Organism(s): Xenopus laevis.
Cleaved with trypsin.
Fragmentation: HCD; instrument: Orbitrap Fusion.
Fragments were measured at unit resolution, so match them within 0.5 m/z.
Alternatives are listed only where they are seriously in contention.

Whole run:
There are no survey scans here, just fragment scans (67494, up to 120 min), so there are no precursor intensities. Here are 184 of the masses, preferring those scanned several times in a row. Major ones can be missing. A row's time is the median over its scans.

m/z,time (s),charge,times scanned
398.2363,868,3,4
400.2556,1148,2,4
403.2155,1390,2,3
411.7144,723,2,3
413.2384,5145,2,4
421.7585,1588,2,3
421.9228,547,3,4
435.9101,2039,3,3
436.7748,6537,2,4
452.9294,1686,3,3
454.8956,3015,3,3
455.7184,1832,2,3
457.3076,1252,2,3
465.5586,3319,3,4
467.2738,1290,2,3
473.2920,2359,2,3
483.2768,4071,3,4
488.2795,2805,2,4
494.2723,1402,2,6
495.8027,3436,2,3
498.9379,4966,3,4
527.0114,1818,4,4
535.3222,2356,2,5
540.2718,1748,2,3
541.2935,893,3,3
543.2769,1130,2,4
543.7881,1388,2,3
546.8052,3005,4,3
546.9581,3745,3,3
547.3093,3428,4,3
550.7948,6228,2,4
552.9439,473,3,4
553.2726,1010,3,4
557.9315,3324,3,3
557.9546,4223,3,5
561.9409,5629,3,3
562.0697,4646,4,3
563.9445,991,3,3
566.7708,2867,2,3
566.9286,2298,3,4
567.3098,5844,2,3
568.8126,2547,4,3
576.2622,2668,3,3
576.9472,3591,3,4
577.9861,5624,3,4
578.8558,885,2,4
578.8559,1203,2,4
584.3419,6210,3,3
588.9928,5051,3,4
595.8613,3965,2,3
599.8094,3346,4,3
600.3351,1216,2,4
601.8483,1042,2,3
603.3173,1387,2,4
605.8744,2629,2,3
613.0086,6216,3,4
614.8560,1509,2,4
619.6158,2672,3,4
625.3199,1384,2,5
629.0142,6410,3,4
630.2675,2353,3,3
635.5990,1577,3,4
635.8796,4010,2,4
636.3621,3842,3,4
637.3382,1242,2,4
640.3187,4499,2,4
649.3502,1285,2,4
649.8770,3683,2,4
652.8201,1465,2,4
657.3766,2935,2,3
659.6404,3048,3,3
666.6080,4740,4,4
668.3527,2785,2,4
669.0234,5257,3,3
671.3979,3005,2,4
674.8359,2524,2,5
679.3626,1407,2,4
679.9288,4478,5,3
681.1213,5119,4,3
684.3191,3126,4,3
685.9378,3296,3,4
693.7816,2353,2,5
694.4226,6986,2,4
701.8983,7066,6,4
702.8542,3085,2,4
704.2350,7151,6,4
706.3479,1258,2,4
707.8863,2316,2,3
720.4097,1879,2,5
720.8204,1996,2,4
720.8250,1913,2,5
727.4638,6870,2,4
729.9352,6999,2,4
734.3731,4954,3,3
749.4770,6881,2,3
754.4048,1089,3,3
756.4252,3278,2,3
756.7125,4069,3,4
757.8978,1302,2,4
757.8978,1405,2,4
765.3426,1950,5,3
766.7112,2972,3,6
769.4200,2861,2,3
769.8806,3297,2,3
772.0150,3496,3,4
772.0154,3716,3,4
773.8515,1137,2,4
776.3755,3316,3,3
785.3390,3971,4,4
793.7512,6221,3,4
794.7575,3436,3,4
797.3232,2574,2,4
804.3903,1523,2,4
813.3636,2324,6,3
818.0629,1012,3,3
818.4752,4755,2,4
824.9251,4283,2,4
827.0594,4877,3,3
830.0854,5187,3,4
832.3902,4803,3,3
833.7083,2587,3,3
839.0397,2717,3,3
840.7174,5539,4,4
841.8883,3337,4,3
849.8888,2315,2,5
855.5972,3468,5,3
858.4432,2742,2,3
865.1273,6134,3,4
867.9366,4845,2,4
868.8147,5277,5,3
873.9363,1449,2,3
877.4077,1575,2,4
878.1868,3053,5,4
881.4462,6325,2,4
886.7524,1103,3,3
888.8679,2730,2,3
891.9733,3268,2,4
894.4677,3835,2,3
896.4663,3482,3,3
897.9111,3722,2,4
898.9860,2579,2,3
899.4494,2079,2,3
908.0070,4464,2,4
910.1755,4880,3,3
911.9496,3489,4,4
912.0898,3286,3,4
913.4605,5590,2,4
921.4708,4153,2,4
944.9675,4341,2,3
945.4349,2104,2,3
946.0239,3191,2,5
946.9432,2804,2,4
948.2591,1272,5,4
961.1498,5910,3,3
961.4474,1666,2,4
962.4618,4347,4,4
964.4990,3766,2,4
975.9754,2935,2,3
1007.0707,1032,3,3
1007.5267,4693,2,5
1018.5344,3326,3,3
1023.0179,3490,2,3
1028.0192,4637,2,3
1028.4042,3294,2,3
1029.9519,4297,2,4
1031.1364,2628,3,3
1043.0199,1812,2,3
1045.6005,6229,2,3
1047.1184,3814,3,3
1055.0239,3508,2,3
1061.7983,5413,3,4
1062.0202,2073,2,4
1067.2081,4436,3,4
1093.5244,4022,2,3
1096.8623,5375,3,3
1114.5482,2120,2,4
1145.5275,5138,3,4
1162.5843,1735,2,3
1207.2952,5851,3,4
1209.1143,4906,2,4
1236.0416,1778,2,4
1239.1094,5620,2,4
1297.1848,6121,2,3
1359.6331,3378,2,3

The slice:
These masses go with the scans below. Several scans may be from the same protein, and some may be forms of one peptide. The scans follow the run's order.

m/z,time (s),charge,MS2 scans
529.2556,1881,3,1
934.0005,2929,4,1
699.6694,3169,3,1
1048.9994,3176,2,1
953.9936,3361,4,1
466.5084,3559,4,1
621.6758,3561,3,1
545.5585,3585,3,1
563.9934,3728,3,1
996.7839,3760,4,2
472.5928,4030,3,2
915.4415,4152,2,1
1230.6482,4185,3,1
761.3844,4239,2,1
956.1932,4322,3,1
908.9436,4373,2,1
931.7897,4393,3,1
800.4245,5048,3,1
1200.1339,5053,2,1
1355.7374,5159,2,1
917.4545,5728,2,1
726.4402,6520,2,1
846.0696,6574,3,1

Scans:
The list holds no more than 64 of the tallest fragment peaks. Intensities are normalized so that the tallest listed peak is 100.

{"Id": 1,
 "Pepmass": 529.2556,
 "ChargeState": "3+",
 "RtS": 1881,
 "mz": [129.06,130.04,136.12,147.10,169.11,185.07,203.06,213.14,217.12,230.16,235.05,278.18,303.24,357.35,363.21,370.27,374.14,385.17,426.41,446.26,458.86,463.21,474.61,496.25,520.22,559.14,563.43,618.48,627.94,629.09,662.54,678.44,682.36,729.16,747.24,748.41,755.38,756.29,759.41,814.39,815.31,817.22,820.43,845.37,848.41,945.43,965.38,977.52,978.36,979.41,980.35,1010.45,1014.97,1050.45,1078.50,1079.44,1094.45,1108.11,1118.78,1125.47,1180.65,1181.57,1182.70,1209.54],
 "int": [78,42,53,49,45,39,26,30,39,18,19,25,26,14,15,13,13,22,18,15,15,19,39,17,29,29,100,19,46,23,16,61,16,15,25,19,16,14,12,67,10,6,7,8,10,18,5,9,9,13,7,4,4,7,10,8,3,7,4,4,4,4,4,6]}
Plausible peptides:
1) ETTESLRGEFSAMK, high, 98%
Fragment ions: 563.43 y10++, 129.06 y1-H2O, 678.44 y12++, 147.10 y1, 627.94 y11++, 213.14 b2-H2O, 520.22 y9++ or a5, 203.06 a2, 278.18 y2, 385.17 y7++, 463.21 y8++, 729.16 y13++, 817.22 b7, 1125.47 y10

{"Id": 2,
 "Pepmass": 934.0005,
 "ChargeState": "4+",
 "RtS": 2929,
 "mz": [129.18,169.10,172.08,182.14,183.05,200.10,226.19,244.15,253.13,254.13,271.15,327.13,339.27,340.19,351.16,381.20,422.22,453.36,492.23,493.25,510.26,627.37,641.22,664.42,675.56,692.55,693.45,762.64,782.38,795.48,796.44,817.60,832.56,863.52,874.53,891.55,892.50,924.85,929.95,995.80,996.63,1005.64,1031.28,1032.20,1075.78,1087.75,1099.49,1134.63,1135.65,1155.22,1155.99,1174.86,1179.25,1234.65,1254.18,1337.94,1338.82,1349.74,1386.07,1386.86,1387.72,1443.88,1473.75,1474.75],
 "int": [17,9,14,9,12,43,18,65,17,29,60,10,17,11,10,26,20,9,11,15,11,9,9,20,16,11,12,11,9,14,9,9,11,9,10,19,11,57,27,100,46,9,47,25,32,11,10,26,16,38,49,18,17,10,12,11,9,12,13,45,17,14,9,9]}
Plausible peptides:
1) QAAPAAPLKNPPASASSIAPQTWQGSAPNKPAAQAIPK, fairly high, 90%
Fragment ions: 995.80 y19++, 244.15 y2, 271.15 b3, 924.85 y28+++, 1031.28 y20++, 200.10 b2, 1155.22 y35+++, 254.13 b3-NH3, 1134.63 y11, 422.22 b5-NH3, 226.19 y2-H2O, 1174.86 y23++, 253.13 b3-H2O, 339.27 y3-H2O, 129.18 y1-H2O, 675.56 y14++, 1135.65 y11 isotope, 493.25 b6-NH3, 172.08 a2, 795.48 y8, 1386.07 y28++, 183.05 b2-NH3, 1349.74 y14, 693.45 b15++, 492.23 b6-H2O, 1087.75 y21++, 1337.94 y27++, 510.26 b6, 832.56 y16++, 351.16 b4-NH3, 863.52 b19-H2O++, 627.37 y6, 796.44 y8 isotope, 182.14 b2-H2O

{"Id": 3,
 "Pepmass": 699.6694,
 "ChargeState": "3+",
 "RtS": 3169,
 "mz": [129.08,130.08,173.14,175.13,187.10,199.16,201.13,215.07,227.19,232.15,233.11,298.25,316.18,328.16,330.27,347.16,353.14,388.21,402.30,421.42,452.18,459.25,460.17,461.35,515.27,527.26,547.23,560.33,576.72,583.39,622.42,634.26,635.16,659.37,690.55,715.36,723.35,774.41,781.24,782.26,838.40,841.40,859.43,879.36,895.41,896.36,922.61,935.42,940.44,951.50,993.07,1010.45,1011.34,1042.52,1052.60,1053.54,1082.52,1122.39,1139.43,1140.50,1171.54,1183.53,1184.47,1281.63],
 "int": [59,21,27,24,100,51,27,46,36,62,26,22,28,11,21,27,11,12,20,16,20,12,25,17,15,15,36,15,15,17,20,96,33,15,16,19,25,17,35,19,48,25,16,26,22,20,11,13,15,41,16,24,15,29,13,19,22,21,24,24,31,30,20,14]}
Plausible peptides:
1) AMKENLATVEDNFSSIDGR, high, 99%
Fragment ions: 634.26 y6, 232.15 y2, 215.07 y2-NH3, 547.23 y5, 781.24 y7, 635.16 y6 isotope, 347.16 y3, 460.17 y4 or b4, 723.35 b13-H2O++, 841.40 b8-H2O, 175.13 y1, 1010.45 y9, 1139.43 y10, 895.41 y8, 1122.39 y10-NH3, 782.26 y7 isotope, 859.43 b8, 1011.34 y9 isotope, 940.44 b9-H2O

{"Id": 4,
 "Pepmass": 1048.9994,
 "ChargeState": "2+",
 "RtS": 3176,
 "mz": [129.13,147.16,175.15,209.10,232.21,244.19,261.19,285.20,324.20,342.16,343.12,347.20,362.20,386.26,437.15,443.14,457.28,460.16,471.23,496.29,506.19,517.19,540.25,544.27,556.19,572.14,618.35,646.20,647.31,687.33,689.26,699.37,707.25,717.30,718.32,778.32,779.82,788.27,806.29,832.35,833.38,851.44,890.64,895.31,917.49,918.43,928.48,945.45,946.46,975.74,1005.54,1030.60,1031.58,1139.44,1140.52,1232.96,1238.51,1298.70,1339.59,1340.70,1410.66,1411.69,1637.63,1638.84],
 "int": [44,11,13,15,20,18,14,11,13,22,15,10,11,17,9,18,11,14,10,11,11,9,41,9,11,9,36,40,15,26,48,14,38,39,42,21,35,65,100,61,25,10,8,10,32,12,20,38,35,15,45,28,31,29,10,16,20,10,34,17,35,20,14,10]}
The same neutral mass as scan 3, at another charge and at about the same time. Shared peaks include scan 3's y2, y3, y8 and y10.
Plausible peptides:
1) AMKENLATVEDNFSSIDGR, high, 99%
Fragment ions: 1410.66 y13, 1339.59 y12, 1139.44 y10, 687.33 b6, 232.21 y2, 1238.51 y11, 1411.69 y13 isotope, 443.14 b4-NH3 or y4-NH3, 1340.70 y12 isotope, 460.16 b4 or y4, 1637.63 y15 or b15, 175.15 y1 or a2, 556.19 b5-H2O, 895.31 y8, 347.20 y3, 1140.52 y10 isotope, 1298.70 b12-H2O, 544.27 b10++

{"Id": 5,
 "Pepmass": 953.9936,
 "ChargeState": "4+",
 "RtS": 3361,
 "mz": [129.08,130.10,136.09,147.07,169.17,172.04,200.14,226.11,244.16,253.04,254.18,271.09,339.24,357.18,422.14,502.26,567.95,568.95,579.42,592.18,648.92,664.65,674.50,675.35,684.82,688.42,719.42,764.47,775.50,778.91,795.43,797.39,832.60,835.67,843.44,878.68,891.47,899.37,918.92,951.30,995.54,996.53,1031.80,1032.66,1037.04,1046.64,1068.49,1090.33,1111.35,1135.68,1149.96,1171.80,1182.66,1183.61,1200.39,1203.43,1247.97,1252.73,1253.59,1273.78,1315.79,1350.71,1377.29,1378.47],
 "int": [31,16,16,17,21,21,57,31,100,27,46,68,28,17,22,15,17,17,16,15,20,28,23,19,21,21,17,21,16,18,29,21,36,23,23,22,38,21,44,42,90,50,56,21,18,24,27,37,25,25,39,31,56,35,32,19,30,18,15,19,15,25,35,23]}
Plausible peptides: no peptide assigned

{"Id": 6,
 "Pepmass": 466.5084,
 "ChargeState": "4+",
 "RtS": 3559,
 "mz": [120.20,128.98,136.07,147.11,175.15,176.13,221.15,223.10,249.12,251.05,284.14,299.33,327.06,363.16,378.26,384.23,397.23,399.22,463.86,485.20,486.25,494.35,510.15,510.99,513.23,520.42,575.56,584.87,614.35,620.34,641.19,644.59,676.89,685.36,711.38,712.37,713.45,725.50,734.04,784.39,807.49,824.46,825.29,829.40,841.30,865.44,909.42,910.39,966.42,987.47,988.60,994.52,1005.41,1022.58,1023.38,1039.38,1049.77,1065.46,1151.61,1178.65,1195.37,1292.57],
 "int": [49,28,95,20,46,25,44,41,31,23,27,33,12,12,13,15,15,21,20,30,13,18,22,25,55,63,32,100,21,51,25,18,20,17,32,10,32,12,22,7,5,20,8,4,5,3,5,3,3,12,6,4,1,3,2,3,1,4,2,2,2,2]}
Plausible peptides:
1) IRNELSYYLTNVLHK, high, 99%
Fragment ions: 136.07 Y immonium, 520.42 b8++, 513.23 b4, 575.56 y9++, 713.45 b6, 711.38 y6, 128.98 y1-H2O, 284.14 y2, 734.04 b12++, 147.11 y1, 824.46 y7, 494.35 y8++, 685.36 a6, 384.23 b3, 397.23 y3, 987.47 y8, 712.37 y6 isotope, 825.29 y7 isotope, 988.60 y8 isotope, 807.49 y7-NH3, 1022.58 b8-NH3, 1039.38 b8, 1023.38 b8-NH3 isotope

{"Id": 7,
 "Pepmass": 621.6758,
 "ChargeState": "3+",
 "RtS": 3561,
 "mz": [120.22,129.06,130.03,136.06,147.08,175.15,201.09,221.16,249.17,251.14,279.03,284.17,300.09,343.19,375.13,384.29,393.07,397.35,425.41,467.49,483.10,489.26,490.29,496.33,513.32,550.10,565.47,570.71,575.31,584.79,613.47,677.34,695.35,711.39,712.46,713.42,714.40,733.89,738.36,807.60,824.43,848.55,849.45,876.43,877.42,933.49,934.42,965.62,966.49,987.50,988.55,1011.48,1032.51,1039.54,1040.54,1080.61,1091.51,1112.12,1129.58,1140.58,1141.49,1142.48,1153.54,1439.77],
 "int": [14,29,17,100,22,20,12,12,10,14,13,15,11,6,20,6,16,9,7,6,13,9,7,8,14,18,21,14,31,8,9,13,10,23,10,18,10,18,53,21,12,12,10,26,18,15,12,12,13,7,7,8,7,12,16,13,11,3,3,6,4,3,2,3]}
The same neutral mass as scan 6, in a different charge state and at about the same time. Shared peaks include that scan's b8, b12++, y1, y2, y3, y6, y7 and y8.
Plausible peptides:
1) IRNELSYYLTNVLHK, high, 99%
Fragment ions: 136.06 Y immonium, 129.06 y1-H2O, 876.43 b7, 711.39 y6, 147.08 y1, 877.42 b7 isotope, 713.42 b6, 733.89 b12++, 284.17 y2, 513.32 b4, 824.43 y7, 1039.54 b8, 714.40 b6 isotope, 695.35 b6-H2O, 712.46 y6 isotope, 397.35 y3, 496.33 y4, 1011.48 a8, 987.50 y8, 384.29 b3

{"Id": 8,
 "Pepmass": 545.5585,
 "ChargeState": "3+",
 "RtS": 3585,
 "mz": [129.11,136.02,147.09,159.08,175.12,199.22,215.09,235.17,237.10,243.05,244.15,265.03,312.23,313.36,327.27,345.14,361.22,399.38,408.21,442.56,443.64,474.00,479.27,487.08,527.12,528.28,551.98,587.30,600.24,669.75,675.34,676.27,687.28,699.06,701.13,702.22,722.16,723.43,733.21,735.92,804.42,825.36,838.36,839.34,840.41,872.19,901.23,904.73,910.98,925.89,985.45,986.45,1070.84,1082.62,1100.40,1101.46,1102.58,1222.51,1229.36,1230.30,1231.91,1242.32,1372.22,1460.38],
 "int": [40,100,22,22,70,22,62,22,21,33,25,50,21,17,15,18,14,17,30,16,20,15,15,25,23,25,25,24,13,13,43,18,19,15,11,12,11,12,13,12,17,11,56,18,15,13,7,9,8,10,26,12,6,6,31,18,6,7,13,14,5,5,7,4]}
Plausible peptides:
1) LEYEDFYECMHR, high, 99%
Fragment ions: 136.02 Y immonium, 175.12 y1, 215.09 a2, 838.36 y6, 675.34 y5, 243.05 b2, 1100.40 y8, 985.45 y7, 528.28 y4-H2O, 312.23 y2, 1101.46 y8 isotope, 839.34 y6 isotope, 676.27 y5 isotope, 399.38 b6++, 1229.36 y9, 986.45 y7 isotope

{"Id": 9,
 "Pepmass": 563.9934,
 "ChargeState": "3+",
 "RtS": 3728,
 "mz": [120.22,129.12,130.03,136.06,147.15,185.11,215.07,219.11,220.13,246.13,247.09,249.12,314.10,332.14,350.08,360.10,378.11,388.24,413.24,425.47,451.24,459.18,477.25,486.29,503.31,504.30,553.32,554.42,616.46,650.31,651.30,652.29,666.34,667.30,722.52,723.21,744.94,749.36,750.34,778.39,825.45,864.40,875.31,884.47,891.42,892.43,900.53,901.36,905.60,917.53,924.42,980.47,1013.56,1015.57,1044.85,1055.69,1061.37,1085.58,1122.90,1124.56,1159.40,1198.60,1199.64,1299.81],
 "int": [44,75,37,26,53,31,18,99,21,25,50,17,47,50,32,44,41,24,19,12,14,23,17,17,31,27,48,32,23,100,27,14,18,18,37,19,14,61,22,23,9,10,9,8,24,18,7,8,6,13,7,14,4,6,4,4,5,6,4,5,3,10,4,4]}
Plausible peptides:
1) FVLVGDHQQLPPLVK, high, 99%
Fragment ions: 219.11 a2, 129.12 y1-H2O, 147.15 y1, 247.09 b2, 332.14 a3, 553.32 y5, 360.10 b3, 120.22 F immonium, 722.52 y13++, 246.13 y2, 616.46 y11++, 459.18 b4, 723.21 b13++, 666.34 y6 or b12++, 905.60 y8-NH3

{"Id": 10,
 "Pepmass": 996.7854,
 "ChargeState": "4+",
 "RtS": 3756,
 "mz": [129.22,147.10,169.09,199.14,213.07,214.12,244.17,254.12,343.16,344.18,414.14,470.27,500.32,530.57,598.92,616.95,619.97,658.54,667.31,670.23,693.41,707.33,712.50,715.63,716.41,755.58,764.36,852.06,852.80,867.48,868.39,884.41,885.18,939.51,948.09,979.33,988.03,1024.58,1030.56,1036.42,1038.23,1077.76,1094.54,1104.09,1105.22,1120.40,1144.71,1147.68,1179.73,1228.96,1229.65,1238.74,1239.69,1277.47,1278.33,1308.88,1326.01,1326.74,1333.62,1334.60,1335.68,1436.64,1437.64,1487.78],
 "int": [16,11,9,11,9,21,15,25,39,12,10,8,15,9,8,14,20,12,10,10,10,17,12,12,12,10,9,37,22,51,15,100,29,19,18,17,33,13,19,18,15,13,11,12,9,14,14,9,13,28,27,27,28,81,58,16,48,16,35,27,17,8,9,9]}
Plausible peptides:
1) VNLKDKFNASDTPPPATISSAAALSFTPTSKPNATVPVK via the M+1 peak, fairly high, 85%
2) something unlisted, very low, 15%
Fragment ions: 884.41 y27+++, 1277.47 y26++, 1326.01 y27++, 343.16 y3, 852.06 y26+++, 1333.62 b12, 1228.96 y25++, 1334.60 b12 isotope, 1238.74 y12, 214.12 b2, 619.97 y12++, 1030.56 b9, 1144.71 y23++, 616.95 b11++, 147.10 y1, 1094.54 y22++, 667.31 b12++, 764.36 b14++

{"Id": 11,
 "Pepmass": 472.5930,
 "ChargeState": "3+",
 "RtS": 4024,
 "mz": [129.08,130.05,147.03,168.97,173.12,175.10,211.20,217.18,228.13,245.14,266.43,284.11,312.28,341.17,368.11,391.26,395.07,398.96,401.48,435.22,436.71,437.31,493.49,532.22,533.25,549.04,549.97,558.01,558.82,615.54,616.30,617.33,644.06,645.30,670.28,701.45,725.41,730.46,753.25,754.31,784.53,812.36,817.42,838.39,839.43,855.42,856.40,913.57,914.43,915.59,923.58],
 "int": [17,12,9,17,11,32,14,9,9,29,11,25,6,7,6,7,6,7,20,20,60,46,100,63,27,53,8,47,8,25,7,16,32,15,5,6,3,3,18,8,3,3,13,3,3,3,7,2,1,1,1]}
Plausible peptides:
1) EGDELARLPFLR, high, 99%
Fragment ions: 493.49 y8++, 532.22 y4, 436.71 y7++, 549.04 y9-H2O++, 558.01 y9++, 644.06 y11++, 175.10 y1, 533.25 y4 isotope, 615.54 y10++, 284.11 b3-H2O, 435.22 y3, 401.48 y6++, 753.25 b7-H2O, 168.97 b2-H2O, 754.31 b7-H2O isotope, 855.42 y7-NH3, 784.53 y6-NH3

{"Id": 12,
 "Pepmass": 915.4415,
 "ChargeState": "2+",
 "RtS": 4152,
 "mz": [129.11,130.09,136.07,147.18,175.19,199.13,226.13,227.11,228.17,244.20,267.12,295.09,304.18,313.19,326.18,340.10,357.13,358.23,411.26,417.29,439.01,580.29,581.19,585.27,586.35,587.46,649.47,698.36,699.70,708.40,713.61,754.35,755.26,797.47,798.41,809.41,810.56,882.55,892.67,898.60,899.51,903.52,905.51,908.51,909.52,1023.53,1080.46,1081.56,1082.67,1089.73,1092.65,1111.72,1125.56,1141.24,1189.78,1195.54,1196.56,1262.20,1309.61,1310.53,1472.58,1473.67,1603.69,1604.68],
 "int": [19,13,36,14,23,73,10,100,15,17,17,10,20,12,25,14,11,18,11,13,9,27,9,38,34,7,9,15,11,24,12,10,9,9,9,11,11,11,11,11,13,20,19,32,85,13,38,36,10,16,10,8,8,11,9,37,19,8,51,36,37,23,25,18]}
Plausible peptides:
1) LIMYNDGDSLQYIER, high, 99%
Fragment ions: 227.11 b2, 199.13 a2, 1309.61 y11, 1080.46 y9, 1195.54 y10, 1472.58 y12, 136.07 Y immonium, 1310.53 y11 isotope, 908.51 y7, 580.29 y4, 1603.69 y13, 708.40 y5, 1473.67 y12 isotope, 175.19 y1, 304.18 y2, 1196.56 y10 isotope, 358.23 b3, 1604.68 y13 isotope, 1023.53 y8, 417.29 y3, 581.19 y4 isotope

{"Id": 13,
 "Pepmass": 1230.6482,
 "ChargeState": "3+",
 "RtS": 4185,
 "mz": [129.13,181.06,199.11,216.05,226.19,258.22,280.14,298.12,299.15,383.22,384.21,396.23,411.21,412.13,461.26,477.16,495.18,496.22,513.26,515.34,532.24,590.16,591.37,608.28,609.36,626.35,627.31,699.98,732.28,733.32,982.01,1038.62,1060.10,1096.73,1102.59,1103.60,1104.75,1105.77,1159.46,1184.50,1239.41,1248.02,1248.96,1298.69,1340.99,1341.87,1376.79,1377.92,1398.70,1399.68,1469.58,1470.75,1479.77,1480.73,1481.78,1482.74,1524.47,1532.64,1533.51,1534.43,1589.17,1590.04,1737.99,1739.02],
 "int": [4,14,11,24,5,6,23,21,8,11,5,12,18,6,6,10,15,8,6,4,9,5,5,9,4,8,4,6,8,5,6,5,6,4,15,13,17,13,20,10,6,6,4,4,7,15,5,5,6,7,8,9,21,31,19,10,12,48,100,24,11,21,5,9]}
Plausible peptides:
1) SQPTVLPSQASVQPN[+0.9840]RPFAVDAPQAPSSVSIASVQK, very low, 35%
2) SQPTVLPSQASVQPNRPFAVDAPQ[+0.9840]APSSVSIASVQK, very low, 20%
3) SQPTVLPSQASVQPNRPFAVDAPQAPSSVSIASVQK via the M+1 peak, very low, 10%
4) SQPTVLPSQASVQ[+0.9840]PNRPFAVDAPQAPSSVSIASVQK, very low, 10%
5) something unlisted, very low, 25%
Fragment ions (first sequence): 1532.64 y30++, 216.05 b2, 1479.77 b29++, 495.18 b5-H2O, 1102.59 y11, 1103.60 y11 isotope, 396.23 b4-H2O, 199.11 b2-NH3, 1589.17 y31++, 1184.50 y23++, 1470.75 b29-H2O++, 532.24 y5, 608.28 b6-H2O, 1469.58 y15, 732.28 y7, 626.35 b6, 1248.02 y24++, 1060.10 y31+++, 1398.70 y14, 461.26 y4, 513.26 b5, 699.98 y14++, 258.22 y2-NH3, 1377.92 b27-H2O++, 1376.79 y27++, 733.32 y7 isotope, 129.13 y1-H2O, 1096.73 b11, 515.34 y5-NH3

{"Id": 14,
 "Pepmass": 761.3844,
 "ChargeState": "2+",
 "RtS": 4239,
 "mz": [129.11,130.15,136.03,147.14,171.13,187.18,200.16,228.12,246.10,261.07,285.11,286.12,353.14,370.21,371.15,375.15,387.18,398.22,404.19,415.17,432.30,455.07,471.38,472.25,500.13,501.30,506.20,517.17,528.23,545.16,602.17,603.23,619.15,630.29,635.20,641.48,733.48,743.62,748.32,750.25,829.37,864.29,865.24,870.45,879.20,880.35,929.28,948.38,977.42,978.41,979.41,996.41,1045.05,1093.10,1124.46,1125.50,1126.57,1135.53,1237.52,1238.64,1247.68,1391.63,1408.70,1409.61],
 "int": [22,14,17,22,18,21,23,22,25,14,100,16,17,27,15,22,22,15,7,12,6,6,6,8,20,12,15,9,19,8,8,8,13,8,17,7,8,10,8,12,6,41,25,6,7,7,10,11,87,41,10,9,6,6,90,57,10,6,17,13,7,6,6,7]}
Plausible peptides:
1) LGNLFLNDEMEVK, high, 99%
Fragment ions: 285.11 b3, 1124.46 y9, 977.42 y8, 1125.50 y9 isotope, 864.29 y7, 978.41 y8 isotope, 370.21 a4, 865.24 y7 isotope, 246.10 y2, 228.12 y2-H2O, 375.15 y3, 129.11 y1-H2O, 147.14 y1, 528.23 b5-NH3, 171.13 b2, 1237.52 y10, 635.20 y5, 398.22 b4, 506.20 y4, 619.15 y10++, 1238.64 y10 isotope, 750.25 y6, 517.17 a5, 545.16 b5, 630.29 a6, 1391.63 y12-NH3, 1408.70 y12, 870.45 b8-NH3

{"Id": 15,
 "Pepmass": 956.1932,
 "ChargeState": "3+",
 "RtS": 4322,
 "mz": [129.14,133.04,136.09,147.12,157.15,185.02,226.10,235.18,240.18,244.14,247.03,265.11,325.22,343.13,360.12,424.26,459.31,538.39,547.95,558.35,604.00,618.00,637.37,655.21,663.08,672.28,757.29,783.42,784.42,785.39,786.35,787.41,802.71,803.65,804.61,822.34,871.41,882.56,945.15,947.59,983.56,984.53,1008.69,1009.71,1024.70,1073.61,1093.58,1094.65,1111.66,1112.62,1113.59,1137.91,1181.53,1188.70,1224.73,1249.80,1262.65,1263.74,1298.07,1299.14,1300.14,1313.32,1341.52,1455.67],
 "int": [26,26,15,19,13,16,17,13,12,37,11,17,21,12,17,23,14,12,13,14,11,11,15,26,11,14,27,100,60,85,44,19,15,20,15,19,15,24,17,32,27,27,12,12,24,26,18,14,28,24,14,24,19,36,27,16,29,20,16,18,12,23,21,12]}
Plausible peptides:
1) RQTASQIPAASLTESTLQTVPQVVNVK, high, 99%
Fragment ions: 783.42 y7, 785.39 b7, 784.42 y7 isotope, 786.35 b7 isotope, 1111.66 y10, 1224.73 y11 or b12, 983.56 y9, 129.14 a1 or y1-H2O, 1112.62 y10 isotope, 1024.70 b10, 882.56 y8, 147.12 y1, 822.34 y15++ or b16++, 1093.58 b11-H2O or y10-H2O, 360.12 y3, 672.28 b6, 558.35 y5, 459.31 y4

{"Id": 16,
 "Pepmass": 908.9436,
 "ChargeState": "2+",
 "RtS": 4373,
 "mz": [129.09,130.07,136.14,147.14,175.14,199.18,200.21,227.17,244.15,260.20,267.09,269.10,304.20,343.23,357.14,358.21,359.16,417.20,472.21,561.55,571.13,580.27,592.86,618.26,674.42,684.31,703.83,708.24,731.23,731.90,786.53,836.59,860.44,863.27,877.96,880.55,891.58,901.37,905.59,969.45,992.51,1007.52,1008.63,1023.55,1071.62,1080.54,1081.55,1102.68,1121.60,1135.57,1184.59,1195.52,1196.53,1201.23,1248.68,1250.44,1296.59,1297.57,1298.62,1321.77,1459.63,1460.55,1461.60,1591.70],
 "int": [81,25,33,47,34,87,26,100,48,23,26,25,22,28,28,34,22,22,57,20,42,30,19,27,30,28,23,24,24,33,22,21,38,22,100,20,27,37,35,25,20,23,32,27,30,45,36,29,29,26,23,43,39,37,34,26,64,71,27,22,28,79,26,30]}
Plausible peptides:
1) LIMYTDGDSLQYIER, high, 99%
Fragment ions: 227.17 b2, 199.18 a2, 1296.59 y11, 1080.54 y9, 1195.52 y10, 1196.53 y10 isotope, 1081.55 y9 isotope, 175.14 y1, 358.21 b3, 136.14 Y immonium, 580.27 y4, 1459.63 y12, 1023.55 y8, 708.24 y5, 417.20 y3, 304.20 y2

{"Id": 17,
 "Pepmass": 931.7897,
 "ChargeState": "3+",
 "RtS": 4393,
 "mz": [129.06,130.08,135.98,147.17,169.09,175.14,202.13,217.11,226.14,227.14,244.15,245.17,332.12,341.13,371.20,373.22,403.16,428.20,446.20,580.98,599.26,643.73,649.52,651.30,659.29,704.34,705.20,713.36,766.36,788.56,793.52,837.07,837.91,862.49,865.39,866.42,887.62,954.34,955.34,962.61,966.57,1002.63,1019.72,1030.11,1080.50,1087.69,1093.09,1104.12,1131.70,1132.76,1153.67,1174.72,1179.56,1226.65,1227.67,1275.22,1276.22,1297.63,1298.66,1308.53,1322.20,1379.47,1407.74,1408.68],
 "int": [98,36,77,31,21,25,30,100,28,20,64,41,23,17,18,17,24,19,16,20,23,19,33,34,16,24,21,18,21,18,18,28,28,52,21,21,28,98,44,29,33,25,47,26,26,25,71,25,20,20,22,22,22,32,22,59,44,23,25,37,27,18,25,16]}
Plausible peptides:
1) MISNYFNSLSASAVEVNTVDKYQGR, high, 99%
Fragment ions: 217.11 a2, 135.98 Y immonium, 1093.09 y20++, 1275.22 y23++, 862.49 y16++, 1019.72 y19++, 1308.53 y11, 651.30 y5, 649.52 b12-H2O++, 966.57 y8, 962.61 y18++, 1080.50 y9, 175.14 y1, 1407.74 y12, 704.34 y12++, 332.12 b3, 1297.63 b12-H2O, 1174.72 y21++, 1179.56 y10, 766.36 y6, 865.39 y7, 428.20 b4-H2O, 1408.68 y12 isotope, 446.20 b4

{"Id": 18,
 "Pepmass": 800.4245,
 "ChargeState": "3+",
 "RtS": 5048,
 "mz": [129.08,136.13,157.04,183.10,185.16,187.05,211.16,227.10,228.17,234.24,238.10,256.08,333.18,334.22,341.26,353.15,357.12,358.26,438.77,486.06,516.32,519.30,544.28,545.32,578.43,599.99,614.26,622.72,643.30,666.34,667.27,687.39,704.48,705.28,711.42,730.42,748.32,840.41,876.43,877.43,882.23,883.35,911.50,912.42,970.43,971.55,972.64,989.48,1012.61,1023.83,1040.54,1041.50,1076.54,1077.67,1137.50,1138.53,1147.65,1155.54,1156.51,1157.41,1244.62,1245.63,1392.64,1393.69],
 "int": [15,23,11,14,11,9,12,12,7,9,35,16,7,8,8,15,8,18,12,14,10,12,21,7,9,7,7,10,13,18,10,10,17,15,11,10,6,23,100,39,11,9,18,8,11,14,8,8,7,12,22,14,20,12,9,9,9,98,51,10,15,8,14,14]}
Plausible peptides:
1) ALIRQEEAEDPASIPIFWVSK, high, 99%
Fragment ions: 876.43 y7, 1155.54 b10, 1156.51 b10 isotope, 877.43 y7 isotope, 840.41 b7, 1040.54 b9, 1076.54 y9, 911.50 b8, 666.34 y5, 1244.62 y11, 129.08 y1-H2O, 1392.64 b13-H2O, 1041.50 b9 isotope, 1393.69 b13-H2O isotope, 971.55 y8-H2O, 1077.67 y9 isotope, 438.77 y7++, 519.30 y4, 185.16 b2, 157.04 a2, 711.42 b6, 622.72 y11++, 667.27 y5 isotope, 234.24 y2, 1137.50 b10-H2O, 578.43 b10++, 1147.65 y10, 912.42 b8 isotope, 989.48 y8, 972.64 y8-H2O isotope, 1245.63 y11 isotope, 1012.61 a9, 333.18 y3

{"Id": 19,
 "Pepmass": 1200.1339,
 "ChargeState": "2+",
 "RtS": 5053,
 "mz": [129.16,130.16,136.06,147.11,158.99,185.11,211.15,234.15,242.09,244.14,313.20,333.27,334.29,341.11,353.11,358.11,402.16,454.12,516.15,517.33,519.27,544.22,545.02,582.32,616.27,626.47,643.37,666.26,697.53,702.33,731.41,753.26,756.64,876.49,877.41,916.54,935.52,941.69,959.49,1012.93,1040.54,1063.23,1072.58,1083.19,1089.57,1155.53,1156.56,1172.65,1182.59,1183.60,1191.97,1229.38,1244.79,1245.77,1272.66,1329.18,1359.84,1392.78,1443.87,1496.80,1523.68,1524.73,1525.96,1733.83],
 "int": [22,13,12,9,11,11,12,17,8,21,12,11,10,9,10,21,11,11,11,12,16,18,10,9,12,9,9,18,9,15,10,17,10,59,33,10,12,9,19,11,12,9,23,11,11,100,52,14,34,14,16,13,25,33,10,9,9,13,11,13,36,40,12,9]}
The same neutral mass as scan 18, in a different charge state and at about the same time. The peaks in common include scan 18's b9, b10, y2, y3, y4, y5, y7 and y11.
Plausible peptides:
1) ALIRQEEAEDPASIPIFWVSK, high, 99%
Fragment ions: 1155.53 b10, 876.49 y7, 1156.56 b10 isotope, 1524.73 b14 isotope, 1523.68 b14, 877.41 y7 isotope, 1244.79 y11, 129.16 y1-H2O, 666.26 y5, 234.15 y2, 519.27 y4, 1040.54 b9, 185.11 b2, 333.27 y3, 158.99 W immonium, 147.11 y1, 1359.84 y12, 1733.83 b16, 582.32 b5

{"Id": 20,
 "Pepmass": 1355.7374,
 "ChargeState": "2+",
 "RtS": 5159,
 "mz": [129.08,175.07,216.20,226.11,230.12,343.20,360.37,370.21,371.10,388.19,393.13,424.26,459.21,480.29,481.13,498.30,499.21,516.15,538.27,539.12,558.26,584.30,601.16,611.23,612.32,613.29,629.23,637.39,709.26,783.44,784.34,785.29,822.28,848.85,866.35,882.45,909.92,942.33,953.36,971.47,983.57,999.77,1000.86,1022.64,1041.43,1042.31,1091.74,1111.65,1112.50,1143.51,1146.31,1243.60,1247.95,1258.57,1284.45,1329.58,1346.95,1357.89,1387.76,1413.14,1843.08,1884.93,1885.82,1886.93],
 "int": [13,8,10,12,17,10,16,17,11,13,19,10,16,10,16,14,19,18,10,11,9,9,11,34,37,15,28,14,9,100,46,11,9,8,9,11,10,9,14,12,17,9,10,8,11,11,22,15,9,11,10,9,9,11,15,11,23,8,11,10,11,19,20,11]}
Against scan 15, this peptide measures about 156.10 Da lighter. Recurring here: that scan's y4, y5, y7, y8, y9 and y10. Moved by the same mass: scan 15's b6 to 516.15 (b5 here), b7 to 629.23 (b6 here).
Plausible peptides:
1) QTASQIPAASLTESTLQTVPQVVNVK, high, 99%
Fragment ions: 783.44 y7, 784.34 y7 isotope, 612.32 b6-NH3, 611.23 b6-H2O, 629.23 b6, 1346.95 parent-H2O++, 499.21 b5-NH3, 516.15 b5, 370.21 b4-H2O, 983.57 y9, 230.12 b2, 459.21 y4, 1111.65 y10, 613.29 b6-NH3 isotope, 498.30 b5-H2O, 129.08 y1-H2O, 388.19 b4, 1843.08 y17, 882.45 y8, 343.20 y3-NH3, 709.26 b7-NH3, 558.26 y5, 1112.50 y10 isotope

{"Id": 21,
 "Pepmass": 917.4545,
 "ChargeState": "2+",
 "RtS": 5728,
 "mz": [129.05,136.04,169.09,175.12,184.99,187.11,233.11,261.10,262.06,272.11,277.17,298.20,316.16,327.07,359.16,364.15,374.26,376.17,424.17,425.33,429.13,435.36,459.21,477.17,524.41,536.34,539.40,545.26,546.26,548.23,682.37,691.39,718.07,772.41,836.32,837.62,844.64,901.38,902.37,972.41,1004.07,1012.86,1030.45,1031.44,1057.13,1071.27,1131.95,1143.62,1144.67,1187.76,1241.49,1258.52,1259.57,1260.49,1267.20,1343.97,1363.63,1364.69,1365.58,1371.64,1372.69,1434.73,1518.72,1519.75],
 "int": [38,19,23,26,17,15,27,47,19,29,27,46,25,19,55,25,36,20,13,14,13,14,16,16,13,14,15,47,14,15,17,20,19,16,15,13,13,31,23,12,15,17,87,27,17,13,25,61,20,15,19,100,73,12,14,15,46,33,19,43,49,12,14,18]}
Plausible peptides:
1) VSEFLDIEENIWSPR, high, 99%
Fragment ions: 1258.52 y10, 1030.45 y8, 1259.57 y10 isotope, 1143.62 y9, 359.16 y3, 545.26 y4, 298.20 b3-H2O, 1371.64 y11, 901.38 y7, 272.11 y2, 1031.44 y8 isotope, 175.12 y1, 316.16 b3, 902.37 y7 isotope, 169.09 b2-H2O, 1144.67 y9 isotope, 691.39 b6, 772.41 y6, 548.23 a5, 187.11 b2, 1518.72 y12, 546.26 y4 isotope

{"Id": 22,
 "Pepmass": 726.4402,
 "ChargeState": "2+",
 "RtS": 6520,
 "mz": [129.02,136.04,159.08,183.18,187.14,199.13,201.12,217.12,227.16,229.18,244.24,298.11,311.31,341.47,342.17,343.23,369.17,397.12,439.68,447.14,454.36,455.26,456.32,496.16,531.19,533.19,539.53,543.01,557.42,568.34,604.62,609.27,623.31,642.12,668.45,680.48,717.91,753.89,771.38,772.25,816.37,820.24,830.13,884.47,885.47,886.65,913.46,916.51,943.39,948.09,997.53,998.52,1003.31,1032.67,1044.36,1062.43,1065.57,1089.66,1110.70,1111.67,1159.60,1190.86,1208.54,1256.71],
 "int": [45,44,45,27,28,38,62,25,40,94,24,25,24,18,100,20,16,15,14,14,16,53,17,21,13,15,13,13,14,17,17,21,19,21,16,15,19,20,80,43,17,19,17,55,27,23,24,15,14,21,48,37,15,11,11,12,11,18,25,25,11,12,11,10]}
Plausible peptides:
1) DLLLILPEAVVEK, high, 99%
Fragment ions: 342.17 b3, 229.18 b2, 771.38 y7, 201.12 a2, 884.47 y8, 455.26 b4, 997.53 y9, 129.02 y1-H2O, 772.25 y7 isotope, 998.52 y9 isotope, 885.47 y8 isotope, 1110.70 y10, 456.32 b4 isotope, 568.34 b5

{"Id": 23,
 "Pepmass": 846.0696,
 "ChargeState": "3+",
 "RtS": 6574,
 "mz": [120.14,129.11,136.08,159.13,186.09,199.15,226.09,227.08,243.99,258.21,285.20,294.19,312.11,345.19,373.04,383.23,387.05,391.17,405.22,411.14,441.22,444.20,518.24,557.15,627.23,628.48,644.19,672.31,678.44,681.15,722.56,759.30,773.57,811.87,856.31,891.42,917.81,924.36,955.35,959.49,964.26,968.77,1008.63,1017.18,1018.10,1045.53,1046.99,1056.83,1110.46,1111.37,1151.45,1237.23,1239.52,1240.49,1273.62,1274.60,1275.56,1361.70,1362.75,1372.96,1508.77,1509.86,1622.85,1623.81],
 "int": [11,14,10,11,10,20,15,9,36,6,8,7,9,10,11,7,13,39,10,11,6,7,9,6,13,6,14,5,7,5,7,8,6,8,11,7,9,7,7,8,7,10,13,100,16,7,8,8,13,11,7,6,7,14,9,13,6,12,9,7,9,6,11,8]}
Plausible peptides:
1) NAVQDVNDVLDLEWDQYLEEK via the M+1 peak, high, 99%
Fragment ions: 129.11 y1-H2O, 387.05 y3-H2O, 1110.46 y8, 627.23 b6, 856.31 b8, 1111.37 y8 isotope, 159.13 W immonium, 136.08 Y immonium, 186.09 b2, 405.22 y3, 518.24 y4, 285.20 b3, 955.35 b9, 1239.52 y9, 924.36 y7, 258.21 y2-H2O, 681.15 y5

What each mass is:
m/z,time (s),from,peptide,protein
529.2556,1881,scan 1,ETTESLRGEFSAMK,nup214.L
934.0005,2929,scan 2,QAAPAAPLKNPPASASSIAPQTWQGSAPNKPAAQAIPK,nup214.L
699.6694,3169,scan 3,AMKENLATVEDNFSSIDGR,dctn2-b
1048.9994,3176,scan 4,AMKENLATVEDNFSSIDGR,dctn2-b
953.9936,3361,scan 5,unknown,-
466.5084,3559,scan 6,IRNELSYYLTNVLHK,dna2
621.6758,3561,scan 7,IRNELSYYLTNVLHK,dna2
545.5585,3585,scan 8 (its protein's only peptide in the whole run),LEYEDFYECMHR,ndufs5.L (rests on one peptide)
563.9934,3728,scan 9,FVLVGDHQQLPPLVK,dna2
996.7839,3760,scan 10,VNLKDKFNASDTPPPATISSAAALSFTPTSKPNATVPVK via the M+1 peak,nup214.L
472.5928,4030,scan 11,EGDELARLPFLR,plk1
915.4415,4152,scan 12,LIMYNDGDSLQYIER,plk1
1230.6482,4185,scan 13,SQPTVLPSQASVQPN[+0.9840]RPFAVDAPQAPSSVSIASVQK (only a guess),"a variant or close relative of nup214.L, if the peptide is right"
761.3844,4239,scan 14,LGNLFLNDEMEVK,plk1
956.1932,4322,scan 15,RQTASQIPAASLTESTLQTVPQVVNVK,nup214.L
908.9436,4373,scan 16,LIMYTDGDSLQYIER,a variant or close relative of plk1
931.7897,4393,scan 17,MISNYFNSLSASAVEVNTVDKYQGR,dna2
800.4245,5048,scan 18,ALIRQEEAEDPASIPIFWVSK,a variant or close relative of plk1
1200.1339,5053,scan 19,ALIRQEEAEDPASIPIFWVSK,a variant or close relative of plk1
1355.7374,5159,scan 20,QTASQIPAASLTESTLQTVPQVVNVK,nup214.L
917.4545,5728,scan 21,VSEFLDIEENIWSPR,dna2
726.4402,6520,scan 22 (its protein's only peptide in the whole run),DLLLILPEAVVEK,rad17.L (rests on one peptide)
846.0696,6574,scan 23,NAVQDVNDVLDLEWDQYLEEK via the M+1 peak,nup214.L

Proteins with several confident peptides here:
- Scans 1, 2, 10, 15, 20 and 23: 6 peptides of Nuclear pore complex protein Nup214 (nup214.L, Q9PVZ2). These scans cover residues 598-636, 760-773, 827-847, 1098-1124 and 1165-1202 of its 2037 residues. Scan 13 may belong here too.
- Scans 6, 7, 9, 17 and 21: 4 peptides of DNA replication ATP-dependent helicase/nuclease DNA2 (dna2, Q8QHA5). These scans cover residues 256-270, 358-372, 783-797 and 949-973 of its 1053 residues.
- Scans 11, 12, 14, 16, 18 and 19: 5 peptides of Serine/threonine-protein kinase PLK1 (plk1, P70032) or of its close relatives.